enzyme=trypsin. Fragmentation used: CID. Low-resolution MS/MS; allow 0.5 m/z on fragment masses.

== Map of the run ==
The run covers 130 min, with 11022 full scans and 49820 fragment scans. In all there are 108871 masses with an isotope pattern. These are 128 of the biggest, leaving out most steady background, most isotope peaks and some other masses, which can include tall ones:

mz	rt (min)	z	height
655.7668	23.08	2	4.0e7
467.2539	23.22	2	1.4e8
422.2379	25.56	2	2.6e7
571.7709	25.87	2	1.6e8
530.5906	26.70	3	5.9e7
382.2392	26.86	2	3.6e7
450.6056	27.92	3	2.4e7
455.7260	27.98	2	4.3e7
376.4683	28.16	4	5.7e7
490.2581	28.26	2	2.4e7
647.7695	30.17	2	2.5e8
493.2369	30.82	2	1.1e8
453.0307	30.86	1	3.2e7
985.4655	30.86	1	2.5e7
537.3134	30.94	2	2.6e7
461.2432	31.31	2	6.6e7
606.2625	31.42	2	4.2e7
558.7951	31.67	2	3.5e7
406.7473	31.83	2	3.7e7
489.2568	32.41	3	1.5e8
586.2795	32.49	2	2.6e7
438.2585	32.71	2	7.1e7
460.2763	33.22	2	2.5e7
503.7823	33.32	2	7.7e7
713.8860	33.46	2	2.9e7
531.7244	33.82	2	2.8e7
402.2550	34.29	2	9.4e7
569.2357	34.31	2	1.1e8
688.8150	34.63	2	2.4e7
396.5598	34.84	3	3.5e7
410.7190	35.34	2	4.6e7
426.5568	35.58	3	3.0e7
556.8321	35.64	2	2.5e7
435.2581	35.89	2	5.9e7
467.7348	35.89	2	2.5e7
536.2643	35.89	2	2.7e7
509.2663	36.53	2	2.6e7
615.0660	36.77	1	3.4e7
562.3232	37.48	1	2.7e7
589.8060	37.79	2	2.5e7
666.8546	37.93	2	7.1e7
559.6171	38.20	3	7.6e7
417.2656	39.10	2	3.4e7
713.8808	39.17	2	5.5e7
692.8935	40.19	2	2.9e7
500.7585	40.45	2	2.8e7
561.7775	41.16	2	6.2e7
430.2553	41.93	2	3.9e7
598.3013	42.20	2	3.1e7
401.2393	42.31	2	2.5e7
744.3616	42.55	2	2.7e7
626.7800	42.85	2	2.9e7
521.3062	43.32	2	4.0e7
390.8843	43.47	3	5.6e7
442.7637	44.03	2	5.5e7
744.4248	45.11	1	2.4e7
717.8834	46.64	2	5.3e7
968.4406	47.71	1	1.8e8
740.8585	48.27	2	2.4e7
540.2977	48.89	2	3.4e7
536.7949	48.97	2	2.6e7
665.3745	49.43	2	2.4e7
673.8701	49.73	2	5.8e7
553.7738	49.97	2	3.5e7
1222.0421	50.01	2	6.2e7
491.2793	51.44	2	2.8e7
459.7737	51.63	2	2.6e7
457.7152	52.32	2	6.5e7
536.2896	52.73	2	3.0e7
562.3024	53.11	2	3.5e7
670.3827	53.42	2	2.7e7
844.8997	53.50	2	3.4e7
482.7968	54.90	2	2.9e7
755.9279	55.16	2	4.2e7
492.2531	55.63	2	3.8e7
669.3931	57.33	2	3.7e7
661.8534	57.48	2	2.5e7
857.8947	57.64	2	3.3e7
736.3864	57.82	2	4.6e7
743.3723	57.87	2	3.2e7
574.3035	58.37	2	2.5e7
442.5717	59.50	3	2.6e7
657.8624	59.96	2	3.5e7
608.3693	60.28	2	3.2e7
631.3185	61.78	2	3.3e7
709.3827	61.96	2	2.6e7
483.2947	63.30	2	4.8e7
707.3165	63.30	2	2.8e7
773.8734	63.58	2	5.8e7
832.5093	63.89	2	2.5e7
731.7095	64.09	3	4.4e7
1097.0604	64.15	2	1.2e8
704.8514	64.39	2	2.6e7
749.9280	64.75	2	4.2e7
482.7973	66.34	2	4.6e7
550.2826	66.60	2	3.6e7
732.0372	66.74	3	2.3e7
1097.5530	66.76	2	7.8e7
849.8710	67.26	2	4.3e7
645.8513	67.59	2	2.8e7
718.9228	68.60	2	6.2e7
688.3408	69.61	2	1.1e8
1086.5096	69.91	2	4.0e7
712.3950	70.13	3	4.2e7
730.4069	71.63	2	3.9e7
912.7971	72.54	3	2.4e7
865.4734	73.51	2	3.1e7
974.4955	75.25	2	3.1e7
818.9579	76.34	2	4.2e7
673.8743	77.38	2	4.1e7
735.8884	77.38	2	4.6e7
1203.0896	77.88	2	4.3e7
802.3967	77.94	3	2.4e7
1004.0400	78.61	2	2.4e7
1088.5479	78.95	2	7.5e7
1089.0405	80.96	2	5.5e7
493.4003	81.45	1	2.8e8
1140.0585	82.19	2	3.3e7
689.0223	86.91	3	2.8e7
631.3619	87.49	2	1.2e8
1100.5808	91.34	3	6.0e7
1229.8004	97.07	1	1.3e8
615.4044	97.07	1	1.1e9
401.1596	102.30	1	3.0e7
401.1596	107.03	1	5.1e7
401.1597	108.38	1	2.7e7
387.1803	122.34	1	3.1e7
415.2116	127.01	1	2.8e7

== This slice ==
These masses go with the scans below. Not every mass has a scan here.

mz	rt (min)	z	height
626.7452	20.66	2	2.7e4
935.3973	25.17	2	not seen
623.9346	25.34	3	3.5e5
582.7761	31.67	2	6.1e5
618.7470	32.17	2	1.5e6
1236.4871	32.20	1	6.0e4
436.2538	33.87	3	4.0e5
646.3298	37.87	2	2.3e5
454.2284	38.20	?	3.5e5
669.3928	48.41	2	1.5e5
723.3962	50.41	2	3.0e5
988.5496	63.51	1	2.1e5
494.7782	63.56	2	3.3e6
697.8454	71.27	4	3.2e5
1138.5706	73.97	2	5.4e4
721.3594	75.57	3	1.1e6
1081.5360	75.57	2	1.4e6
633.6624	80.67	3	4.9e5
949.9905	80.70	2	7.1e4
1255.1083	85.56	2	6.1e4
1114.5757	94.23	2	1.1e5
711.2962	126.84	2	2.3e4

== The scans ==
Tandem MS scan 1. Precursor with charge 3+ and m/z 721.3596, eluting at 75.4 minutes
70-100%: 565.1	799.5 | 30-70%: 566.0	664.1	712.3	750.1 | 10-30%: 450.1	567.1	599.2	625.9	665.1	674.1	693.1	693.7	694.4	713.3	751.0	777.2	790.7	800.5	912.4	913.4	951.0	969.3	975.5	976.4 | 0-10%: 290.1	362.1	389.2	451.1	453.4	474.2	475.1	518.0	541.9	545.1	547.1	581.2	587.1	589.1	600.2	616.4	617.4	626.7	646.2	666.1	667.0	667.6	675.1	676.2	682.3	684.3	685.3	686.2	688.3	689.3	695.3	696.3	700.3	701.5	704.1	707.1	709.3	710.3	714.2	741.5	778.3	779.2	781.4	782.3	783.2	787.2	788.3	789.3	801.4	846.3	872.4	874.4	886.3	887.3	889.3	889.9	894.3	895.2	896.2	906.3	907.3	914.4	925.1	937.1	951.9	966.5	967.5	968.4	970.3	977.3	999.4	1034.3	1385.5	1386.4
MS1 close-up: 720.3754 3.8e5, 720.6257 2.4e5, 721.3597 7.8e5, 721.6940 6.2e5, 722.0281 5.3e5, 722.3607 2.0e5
Call: IVTGDLISLSEQELVDC[Carbamidomethyl]DR
Reliability: 99%
Marked peaks:
565.1 y4
799.5 b15^2+
750.1 b14^2+
664.1 y5
712.3 b7
566.0 y4 isotope
975.5 y17^2+
665.1 y5 isotope
450.1 y3
693.7 b13^2+
777.2 y6
713.3 b7 isotope
694.4 b7-18
912.4 b9
625.9 y10^2+
599.2 b6
913.4 b9 isotope
778.3 y6 isotope
889.3 y7-17
906.3 y7
581.2 b6-18
682.3 y11^2+
1385.5 b13
290.1 y2
907.3 y7 isotope
600.2 b6 isotope
451.1 y3 isotope
547.1 y4-18
1034.3 y8

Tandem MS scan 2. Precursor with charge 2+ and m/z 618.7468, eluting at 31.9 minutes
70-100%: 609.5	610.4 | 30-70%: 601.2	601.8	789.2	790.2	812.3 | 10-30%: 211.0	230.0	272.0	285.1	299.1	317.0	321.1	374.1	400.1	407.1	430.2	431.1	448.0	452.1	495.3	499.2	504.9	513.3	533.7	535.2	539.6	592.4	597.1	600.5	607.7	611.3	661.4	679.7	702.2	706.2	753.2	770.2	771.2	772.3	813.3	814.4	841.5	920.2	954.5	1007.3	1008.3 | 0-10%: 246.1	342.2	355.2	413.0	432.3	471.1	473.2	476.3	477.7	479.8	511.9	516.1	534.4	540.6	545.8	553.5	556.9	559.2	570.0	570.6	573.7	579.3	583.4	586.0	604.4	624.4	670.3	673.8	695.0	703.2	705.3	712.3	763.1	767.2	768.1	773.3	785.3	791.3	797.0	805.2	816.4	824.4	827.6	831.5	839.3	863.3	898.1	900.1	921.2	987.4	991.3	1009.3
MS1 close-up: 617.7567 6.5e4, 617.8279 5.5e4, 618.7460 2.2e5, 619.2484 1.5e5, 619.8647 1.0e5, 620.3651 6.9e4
Call: DNSMSSYMSSK
Reliability: 99%
Marked peaks:
609.5 p-18^2+
789.2 y7
230.0 b2
452.1 y4
1007.3 y9
702.2 y6
317.0 b3
321.1 y3
430.2 b4-18
920.2 y8
1008.3 y9 isotope
448.0 b4
535.2 b5
785.3 b7
921.2 y8 isotope
703.2 y6 isotope
768.1 b7-17
767.2 b7-18

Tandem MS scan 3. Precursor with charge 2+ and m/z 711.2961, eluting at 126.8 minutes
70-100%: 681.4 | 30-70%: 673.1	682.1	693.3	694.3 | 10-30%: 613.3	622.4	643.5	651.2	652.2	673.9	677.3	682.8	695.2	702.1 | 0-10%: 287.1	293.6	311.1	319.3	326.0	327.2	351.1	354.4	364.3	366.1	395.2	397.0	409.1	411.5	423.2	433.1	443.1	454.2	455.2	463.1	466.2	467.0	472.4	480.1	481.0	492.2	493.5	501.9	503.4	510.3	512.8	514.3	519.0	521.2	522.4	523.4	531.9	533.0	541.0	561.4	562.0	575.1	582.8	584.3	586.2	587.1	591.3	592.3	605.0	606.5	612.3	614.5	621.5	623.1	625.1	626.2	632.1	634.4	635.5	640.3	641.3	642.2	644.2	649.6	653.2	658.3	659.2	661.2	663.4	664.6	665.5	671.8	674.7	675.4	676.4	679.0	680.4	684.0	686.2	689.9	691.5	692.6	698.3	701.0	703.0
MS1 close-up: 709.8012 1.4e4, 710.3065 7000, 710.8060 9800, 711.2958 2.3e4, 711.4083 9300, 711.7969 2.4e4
Call: unassigned

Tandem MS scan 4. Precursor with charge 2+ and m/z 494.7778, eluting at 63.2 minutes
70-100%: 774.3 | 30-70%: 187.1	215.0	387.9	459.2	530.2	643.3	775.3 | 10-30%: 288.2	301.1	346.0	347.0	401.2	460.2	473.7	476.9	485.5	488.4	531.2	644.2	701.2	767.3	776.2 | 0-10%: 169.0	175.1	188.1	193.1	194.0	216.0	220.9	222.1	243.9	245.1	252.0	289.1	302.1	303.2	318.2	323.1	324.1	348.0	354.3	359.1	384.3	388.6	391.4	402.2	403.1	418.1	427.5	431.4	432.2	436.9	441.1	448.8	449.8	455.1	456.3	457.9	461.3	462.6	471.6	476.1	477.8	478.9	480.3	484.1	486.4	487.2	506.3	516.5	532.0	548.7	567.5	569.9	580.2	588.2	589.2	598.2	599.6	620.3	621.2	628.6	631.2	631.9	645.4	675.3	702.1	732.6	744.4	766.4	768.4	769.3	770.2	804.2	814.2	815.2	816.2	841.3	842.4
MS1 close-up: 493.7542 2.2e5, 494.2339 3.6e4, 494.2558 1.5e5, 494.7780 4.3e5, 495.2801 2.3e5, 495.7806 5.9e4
Call: DVMIELLR
Reliability: 99%
Marked peaks:
774.3 y6
530.2 y4
643.3 y5
775.3 y6 isotope
387.9 y6^2+
459.2 b4
215.0 b2
187.1 a2
346.0 b3
531.2 y4 isotope
485.5 p-18^2+
701.2 b6
644.2 y5 isotope
288.2 y2
460.2 b4 isotope
401.2 y3
814.2 b7
588.2 b5
175.1 y1
815.2 b7 isotope
441.1 b4-18
702.1 b6 isotope
589.2 b5 isotope

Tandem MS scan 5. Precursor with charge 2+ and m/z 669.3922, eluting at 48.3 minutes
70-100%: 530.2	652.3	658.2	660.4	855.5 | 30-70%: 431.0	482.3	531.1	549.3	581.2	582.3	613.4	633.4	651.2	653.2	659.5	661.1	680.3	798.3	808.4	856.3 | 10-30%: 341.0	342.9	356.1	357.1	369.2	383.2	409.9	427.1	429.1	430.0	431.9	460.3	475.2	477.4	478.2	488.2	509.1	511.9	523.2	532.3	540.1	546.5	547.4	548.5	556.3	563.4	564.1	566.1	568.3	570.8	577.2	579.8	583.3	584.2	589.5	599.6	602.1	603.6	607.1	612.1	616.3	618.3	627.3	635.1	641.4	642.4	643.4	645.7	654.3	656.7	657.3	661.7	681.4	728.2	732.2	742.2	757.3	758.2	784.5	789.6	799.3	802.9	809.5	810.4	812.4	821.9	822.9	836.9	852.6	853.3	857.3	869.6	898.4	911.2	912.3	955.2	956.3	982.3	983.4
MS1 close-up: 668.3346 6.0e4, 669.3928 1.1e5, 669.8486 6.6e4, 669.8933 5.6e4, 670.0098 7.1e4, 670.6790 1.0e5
Call: AVVLVVVQPEER
Reliability: 99%
Marked peaks:
530.2 y4
658.2 y5
660.4 p-18^2+
581.2 b6
808.4 b8
482.3 b5
680.3 b7
531.1 y4 isotope
809.5 b8 isotope
757.3 y6
681.4 b7 isotope
383.2 b4

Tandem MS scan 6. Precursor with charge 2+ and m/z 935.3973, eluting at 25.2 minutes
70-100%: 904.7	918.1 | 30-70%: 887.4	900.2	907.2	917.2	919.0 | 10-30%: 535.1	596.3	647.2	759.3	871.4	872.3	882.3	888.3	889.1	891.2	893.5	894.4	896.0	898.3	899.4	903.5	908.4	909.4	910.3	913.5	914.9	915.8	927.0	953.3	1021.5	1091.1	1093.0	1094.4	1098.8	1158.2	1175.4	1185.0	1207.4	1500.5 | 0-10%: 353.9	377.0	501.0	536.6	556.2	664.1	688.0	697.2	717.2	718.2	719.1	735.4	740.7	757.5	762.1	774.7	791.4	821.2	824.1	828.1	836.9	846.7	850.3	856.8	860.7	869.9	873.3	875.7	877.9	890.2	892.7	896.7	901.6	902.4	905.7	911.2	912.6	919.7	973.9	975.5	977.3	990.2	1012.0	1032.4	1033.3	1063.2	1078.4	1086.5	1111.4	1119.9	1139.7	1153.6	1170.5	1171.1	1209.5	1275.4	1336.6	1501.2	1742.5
Call: KNEYESSGSEYGSGYGR
Reliability: 90%
Marked peaks:
596.3 y6
759.3 y7
535.1 b4
871.4 y16^2+ or y8-17
647.2 b5-17
1094.4 b10-17
664.1 b5
1032.4 y10
353.9 b3-18
821.2 b7-17
377.0 y3-18
975.5 y9
1111.4 b10

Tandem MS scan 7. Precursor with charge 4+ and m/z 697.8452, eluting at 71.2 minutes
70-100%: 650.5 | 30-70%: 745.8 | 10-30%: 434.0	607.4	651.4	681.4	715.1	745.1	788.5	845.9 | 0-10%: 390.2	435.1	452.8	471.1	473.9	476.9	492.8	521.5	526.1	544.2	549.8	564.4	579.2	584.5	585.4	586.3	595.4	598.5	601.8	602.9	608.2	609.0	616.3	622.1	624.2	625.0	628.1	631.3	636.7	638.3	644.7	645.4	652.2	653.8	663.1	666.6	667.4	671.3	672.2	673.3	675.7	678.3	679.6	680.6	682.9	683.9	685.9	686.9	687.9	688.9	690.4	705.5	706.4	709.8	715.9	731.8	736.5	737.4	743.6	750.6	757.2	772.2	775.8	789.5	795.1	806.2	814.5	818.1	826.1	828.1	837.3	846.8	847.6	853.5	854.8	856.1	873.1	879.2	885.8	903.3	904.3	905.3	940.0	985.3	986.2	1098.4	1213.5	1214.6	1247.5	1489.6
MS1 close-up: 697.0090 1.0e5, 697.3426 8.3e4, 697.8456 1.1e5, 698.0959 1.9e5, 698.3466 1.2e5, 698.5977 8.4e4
Call: IDDHYVLELDFEPFNESVPRPTR
Reliability: 95%
Marked peaks:
650.5 y11^2+
434.0 y11^3+
715.1 y12^2+
788.5 y13^2+
607.4 b10^2+
745.1 b12^2+
845.9 y14^2+
680.6 b11^2+
736.5 b12-18^2+
1213.5 b10

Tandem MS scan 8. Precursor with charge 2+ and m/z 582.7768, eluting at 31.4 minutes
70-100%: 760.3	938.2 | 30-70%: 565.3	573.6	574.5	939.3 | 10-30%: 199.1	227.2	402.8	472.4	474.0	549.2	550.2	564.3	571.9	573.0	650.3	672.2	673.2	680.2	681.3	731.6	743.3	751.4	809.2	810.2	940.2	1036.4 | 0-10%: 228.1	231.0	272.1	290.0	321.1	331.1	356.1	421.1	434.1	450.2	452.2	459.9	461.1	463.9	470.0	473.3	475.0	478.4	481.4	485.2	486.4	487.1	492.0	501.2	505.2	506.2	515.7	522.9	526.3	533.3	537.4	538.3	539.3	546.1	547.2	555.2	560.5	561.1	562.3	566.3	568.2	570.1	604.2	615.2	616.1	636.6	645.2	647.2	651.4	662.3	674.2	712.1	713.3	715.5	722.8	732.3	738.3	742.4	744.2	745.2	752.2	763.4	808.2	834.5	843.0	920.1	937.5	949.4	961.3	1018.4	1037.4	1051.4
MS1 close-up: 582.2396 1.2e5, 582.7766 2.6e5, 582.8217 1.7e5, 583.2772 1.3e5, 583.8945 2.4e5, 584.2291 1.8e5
Call: ILEEMDSAEK
Reliability: 99%
Marked peaks:
938.2 y8
573.6 p-18^2+
939.3 y8 isotope
227.2 b2
199.1 a2
809.2 y7
549.2 y5
680.2 y6
810.2 y7 isotope
526.3 y9^2+
434.1 y4
1051.4 y9
1018.4 b9
616.1 b5
356.1 b3
485.2 b4

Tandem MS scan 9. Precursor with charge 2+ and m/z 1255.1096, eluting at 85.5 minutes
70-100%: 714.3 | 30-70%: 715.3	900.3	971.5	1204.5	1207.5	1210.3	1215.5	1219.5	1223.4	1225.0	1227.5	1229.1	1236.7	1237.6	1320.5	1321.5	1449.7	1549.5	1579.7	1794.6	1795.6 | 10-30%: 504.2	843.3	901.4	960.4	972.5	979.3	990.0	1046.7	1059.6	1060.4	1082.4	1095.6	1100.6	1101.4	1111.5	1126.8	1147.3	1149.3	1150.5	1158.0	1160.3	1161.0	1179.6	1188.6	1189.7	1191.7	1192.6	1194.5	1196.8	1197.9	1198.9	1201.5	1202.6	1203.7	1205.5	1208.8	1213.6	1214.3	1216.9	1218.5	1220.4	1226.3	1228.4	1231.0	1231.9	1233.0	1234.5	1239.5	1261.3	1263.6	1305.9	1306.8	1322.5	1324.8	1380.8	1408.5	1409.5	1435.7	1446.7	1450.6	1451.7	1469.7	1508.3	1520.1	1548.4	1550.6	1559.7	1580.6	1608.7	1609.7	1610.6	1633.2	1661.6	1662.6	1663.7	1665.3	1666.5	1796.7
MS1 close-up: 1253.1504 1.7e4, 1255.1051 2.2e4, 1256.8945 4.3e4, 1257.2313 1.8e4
Call: SSIEEAMVIVEGYEAGEPIDLEK picked at isotope +1
Reliability: 99%
Marked peaks:
714.3 y6
1227.5 b12-18
715.3 y6 isotope
900.3 y8
1320.5 y12
1795.6 b17 isotope
1321.5 y12 isotope
1794.6 b17
1449.7 y13
971.5 y9
843.3 y7
1188.6 b11
1100.6 y10
1059.6 b10
1189.7 b11 isotope
901.4 y8 isotope
972.5 y9 isotope
960.4 b9
1450.6 y13 isotope
504.2 y4
1082.4 y10-18
1661.6 y15
1228.4 b12-18 isotope
1101.4 y10 isotope
1662.6 y15 isotope
1263.6 y11
1608.7 b15
1408.5 b13
1409.5 b13 isotope
1060.4 b10 isotope

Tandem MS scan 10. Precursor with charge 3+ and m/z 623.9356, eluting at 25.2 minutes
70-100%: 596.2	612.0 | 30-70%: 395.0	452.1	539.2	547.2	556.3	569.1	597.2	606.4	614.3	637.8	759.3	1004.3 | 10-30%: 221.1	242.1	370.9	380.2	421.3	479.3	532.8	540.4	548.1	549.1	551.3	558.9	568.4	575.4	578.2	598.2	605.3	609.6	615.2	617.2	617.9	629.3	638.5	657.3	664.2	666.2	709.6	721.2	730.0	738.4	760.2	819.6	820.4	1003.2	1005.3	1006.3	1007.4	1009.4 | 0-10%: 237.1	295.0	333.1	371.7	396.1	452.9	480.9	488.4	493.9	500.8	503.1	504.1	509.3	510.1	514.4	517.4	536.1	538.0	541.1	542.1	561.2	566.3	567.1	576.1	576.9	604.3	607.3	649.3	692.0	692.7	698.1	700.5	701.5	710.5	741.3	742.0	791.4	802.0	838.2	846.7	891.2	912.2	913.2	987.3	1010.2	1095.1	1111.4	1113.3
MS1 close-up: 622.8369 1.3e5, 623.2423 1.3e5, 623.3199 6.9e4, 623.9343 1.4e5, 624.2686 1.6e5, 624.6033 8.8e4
The same neutral mass as scan 6, at another charge and at about the same time. Recurring here: that scan's b5, b10, y6 and y7.
Call: KNEYESSGSEYGSGYGR
Reliability: 99%
Marked peaks:
596.2 y6
637.8 b11^2+
539.2 y5
597.2 y6 isotope
556.3 b10^2+
547.2 b10-18^2+
759.3 y7
452.1 y4
395.0 y3
666.2 b12^2+
380.2 y7^2+
738.4 b14^2+
760.2 y7 isotope
664.2 b5
578.2 y6-18
657.3 b12-18^2+
452.9 y4 isotope
838.2 b7
396.1 y3 isotope
1111.4 b10

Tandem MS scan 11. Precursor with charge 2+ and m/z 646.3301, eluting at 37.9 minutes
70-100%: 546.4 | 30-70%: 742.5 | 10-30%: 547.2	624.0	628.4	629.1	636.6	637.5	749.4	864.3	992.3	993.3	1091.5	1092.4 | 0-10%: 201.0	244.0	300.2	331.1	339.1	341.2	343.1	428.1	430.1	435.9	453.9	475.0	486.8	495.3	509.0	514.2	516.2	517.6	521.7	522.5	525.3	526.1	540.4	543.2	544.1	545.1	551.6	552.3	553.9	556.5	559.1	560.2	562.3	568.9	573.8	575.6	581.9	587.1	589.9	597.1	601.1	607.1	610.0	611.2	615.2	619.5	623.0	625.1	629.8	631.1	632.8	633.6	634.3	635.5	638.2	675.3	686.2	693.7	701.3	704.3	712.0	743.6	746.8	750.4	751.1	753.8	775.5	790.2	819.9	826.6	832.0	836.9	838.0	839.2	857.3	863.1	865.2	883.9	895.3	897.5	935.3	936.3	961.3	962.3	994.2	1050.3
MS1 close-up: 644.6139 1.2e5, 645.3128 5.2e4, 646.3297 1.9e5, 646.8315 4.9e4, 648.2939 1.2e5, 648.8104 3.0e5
Call: SIVGADPASYSPK
Reliability: 99%
Marked peaks:
546.4 y11^2+
992.3 y10
864.3 y8
749.4 y7
993.3 y10 isotope
637.5 p-18^2+
1091.5 y11
1092.4 y11 isotope
935.3 y9
543.2 b6
300.2 b3
638.2 p-17^2+
428.1 b5
961.3 b10
865.2 y8 isotope
331.1 y3
634.3 y6-18
201.0 b2
750.4 y7 isotope
962.3 b10 isotope
936.3 y9 isotope
244.0 y2
339.1 b4-18

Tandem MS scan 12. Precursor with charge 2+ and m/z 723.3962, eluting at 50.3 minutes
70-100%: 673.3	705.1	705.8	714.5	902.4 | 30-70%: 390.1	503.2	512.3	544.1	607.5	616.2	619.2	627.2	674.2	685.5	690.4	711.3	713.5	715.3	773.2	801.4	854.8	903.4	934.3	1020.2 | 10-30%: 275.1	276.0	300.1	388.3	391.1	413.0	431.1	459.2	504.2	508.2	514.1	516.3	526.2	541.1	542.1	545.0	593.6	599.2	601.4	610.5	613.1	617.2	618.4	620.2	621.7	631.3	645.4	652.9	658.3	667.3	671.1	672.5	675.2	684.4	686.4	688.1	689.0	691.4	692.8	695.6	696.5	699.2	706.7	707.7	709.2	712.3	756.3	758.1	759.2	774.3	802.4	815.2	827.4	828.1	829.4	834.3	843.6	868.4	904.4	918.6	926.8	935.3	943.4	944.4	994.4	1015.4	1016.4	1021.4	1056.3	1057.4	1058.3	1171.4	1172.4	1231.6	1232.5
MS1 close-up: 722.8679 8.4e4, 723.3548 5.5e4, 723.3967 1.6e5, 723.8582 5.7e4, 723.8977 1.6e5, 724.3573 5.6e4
Call: ITSELTQGIIDAGK
Reliability: 99%
Marked peaks:
673.3 y7
902.4 y9
714.5 p-18^2+
390.1 y4
503.2 y5
773.2 b7
674.2 y7 isotope
903.4 y9 isotope
616.2 y6
801.4 y8
544.1 b5
627.2 b6-18
413.0 b4-18
1015.4 y10
943.4 b9
1171.4 b11
756.3 b7-17
275.1 y3
431.1 b4
1231.6 y12
1172.4 b11 isotope
944.4 b9 isotope
391.1 y4 isotope
545.0 b5 isotope
526.2 b5-18
774.3 b7 isotope
645.4 b6

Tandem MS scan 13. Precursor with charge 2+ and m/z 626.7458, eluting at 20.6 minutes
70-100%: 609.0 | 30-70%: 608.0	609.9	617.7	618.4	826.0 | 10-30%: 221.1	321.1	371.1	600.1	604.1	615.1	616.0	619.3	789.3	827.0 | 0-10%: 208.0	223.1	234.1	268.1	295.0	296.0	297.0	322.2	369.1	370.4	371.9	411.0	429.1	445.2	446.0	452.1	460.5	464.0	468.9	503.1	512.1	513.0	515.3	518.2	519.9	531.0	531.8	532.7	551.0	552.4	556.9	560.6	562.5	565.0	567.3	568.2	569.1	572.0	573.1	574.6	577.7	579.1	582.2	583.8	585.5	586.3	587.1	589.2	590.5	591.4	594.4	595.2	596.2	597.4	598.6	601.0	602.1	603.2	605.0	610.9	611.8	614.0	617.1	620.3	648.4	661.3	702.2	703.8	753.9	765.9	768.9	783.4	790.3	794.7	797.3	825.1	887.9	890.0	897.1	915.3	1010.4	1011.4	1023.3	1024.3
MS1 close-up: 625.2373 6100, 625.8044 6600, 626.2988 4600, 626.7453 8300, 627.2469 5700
Compared with scan 2, this peptide measures about 16.00 Da heavier. The peaks in common include scan 2's y3, y4, y6 and y7. Moved by the same mass: that scan's b4 to 464.0, b5 to 551.0, y9 to 1023.3.
Call: DNSM[Oxidation]SSYMSSK
Reliability: 99%
Marked peaks:
617.7 p-18^2+
321.1 y3
615.1 y5
789.3 y7
512.1 y9^2+
1023.3 y9
446.0 b4-18
452.1 y4
1024.3 y9 isotope
464.0 b4
702.2 y6
790.3 y7 isotope
551.0 b5
234.1 y2

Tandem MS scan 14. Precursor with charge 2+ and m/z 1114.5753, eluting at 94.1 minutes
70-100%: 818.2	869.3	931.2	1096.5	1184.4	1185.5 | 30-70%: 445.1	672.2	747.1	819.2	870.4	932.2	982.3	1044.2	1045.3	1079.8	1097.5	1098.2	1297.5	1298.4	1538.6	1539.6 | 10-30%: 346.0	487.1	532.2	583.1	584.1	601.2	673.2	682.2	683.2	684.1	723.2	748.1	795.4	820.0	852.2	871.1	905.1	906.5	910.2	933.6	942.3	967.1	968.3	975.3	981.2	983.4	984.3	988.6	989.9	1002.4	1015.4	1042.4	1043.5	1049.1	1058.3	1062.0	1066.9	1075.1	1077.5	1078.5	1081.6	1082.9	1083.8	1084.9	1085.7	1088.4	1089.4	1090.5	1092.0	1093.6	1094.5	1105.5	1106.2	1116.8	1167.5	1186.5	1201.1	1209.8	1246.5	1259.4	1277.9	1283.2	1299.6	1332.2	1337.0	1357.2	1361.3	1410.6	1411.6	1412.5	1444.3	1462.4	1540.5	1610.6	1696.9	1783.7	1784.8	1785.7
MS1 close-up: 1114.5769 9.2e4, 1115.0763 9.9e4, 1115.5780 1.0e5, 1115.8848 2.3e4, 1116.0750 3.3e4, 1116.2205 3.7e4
Call: [Acetyl]-ATMVSSAGALLAMLGENHTALK
Reliability: 99%
Marked peaks:
869.3 y8
1184.4 y11
818.2 b9
1185.5 y11 isotope
931.2 b10
870.4 y8 isotope
1297.5 y12
445.1 b4
1298.4 y12 isotope
672.2 b7-18
1538.6 y15
747.1 b8
1539.6 y15 isotope
982.3 y9
932.2 b10 isotope
1044.2 b11
819.2 b9 isotope
346.0 b3
983.4 y9 isotope
1410.6 y13
532.2 b5
1246.5 b13
601.2 b6-18
1783.7 y18
1105.5 p-18^2+
1696.9 y17
852.2 y8-17

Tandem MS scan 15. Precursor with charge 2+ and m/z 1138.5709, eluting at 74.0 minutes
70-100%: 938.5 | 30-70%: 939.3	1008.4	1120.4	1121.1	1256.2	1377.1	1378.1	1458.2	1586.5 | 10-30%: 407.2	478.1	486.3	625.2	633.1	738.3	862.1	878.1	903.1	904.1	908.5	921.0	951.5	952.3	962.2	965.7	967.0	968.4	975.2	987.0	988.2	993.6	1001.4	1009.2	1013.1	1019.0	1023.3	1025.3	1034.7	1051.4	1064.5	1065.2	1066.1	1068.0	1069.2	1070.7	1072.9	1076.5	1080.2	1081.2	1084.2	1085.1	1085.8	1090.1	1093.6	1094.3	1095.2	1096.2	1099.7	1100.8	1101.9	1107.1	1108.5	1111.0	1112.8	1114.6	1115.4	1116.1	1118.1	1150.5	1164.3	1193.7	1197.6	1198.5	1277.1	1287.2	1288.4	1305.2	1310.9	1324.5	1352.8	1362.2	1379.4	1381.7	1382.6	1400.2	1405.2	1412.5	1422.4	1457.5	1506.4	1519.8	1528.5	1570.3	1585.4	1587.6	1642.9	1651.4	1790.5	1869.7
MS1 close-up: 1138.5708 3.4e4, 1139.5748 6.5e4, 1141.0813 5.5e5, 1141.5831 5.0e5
Call: AALSNSFGFGGQNSSIIFAPYK
Reliability: 75%
Marked peaks:
938.5 y8
1120.4 b12-17
939.3 y8 isotope
1008.4 y9-17
1381.7 y13
1869.7 b19
407.2 y3
625.2 y5
738.3 y6
1528.5 y14
478.1 y4
1324.5 y12
1025.3 y9

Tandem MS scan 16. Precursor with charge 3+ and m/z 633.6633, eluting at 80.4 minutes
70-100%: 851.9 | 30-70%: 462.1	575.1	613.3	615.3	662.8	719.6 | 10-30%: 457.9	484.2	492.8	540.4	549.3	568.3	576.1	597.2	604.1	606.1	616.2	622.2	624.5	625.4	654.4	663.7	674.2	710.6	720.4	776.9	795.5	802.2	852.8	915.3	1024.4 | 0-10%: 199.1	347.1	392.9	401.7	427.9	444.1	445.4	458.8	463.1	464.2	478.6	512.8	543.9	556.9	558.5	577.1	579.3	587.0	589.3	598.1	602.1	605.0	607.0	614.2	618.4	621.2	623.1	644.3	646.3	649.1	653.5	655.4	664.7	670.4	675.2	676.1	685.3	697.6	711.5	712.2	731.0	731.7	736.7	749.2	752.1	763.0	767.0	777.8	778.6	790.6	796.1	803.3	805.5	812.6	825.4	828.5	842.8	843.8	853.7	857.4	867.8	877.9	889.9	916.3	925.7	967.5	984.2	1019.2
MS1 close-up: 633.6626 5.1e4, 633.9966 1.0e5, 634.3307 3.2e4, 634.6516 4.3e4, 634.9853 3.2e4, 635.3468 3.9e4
Call: AHSNVFNTLLQVLDDGR
Reliability: 90%
Marked peaks:
719.6 b13^2+
662.8 b12^2+
462.1 y4
575.1 y5
613.3 b11^2+
492.8 b9^2+
549.3 b10^2+
622.2 y11^2+
540.4 b10-18^2+
776.9 b14^2+
802.2 y7
674.2 y6
915.3 y8
463.1 y4 isotope
347.1 y3
984.2 b9
675.2 y6 isotope
803.3 y7 isotope
916.3 y8 isotope

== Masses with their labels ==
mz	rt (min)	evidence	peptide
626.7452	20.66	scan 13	DNSM[Oxidation]SSYMSSK
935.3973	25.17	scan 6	KNEYESSGSEYGSGYGR
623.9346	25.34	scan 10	KNEYESSGSEYGSGYGR
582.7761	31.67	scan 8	ILEEMDSAEK
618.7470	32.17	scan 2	DNSMSSYMSSK
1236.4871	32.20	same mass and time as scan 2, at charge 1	DNSMSSYMSSK
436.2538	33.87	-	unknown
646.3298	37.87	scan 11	SIVGADPASYSPK
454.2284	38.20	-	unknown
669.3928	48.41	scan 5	AVVLVVVQPEER
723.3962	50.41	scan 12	ITSELTQGIIDAGK
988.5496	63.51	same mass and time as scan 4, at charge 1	DVMIELLR
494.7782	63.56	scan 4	DVMIELLR
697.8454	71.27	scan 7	IDDHYVLELDFEPFNESVPRPTR
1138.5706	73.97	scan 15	AALSNSFGFGGQNSSIIFAPYK (uncertain)
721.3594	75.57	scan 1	IVTGDLISLSEQELVDC[Carbamidomethyl]DR
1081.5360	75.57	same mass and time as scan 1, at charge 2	IVTGDLISLSEQELVDC[Carbamidomethyl]DR
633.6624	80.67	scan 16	AHSNVFNTLLQVLDDGR
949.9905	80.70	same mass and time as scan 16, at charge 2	AHSNVFNTLLQVLDDGR
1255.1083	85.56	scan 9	SSIEEAMVIVEGYEAGEPIDLEK picked at isotope +1
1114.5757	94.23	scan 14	[Acetyl]-ATMVSSAGALLAMLGENHTALK
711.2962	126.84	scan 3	unknown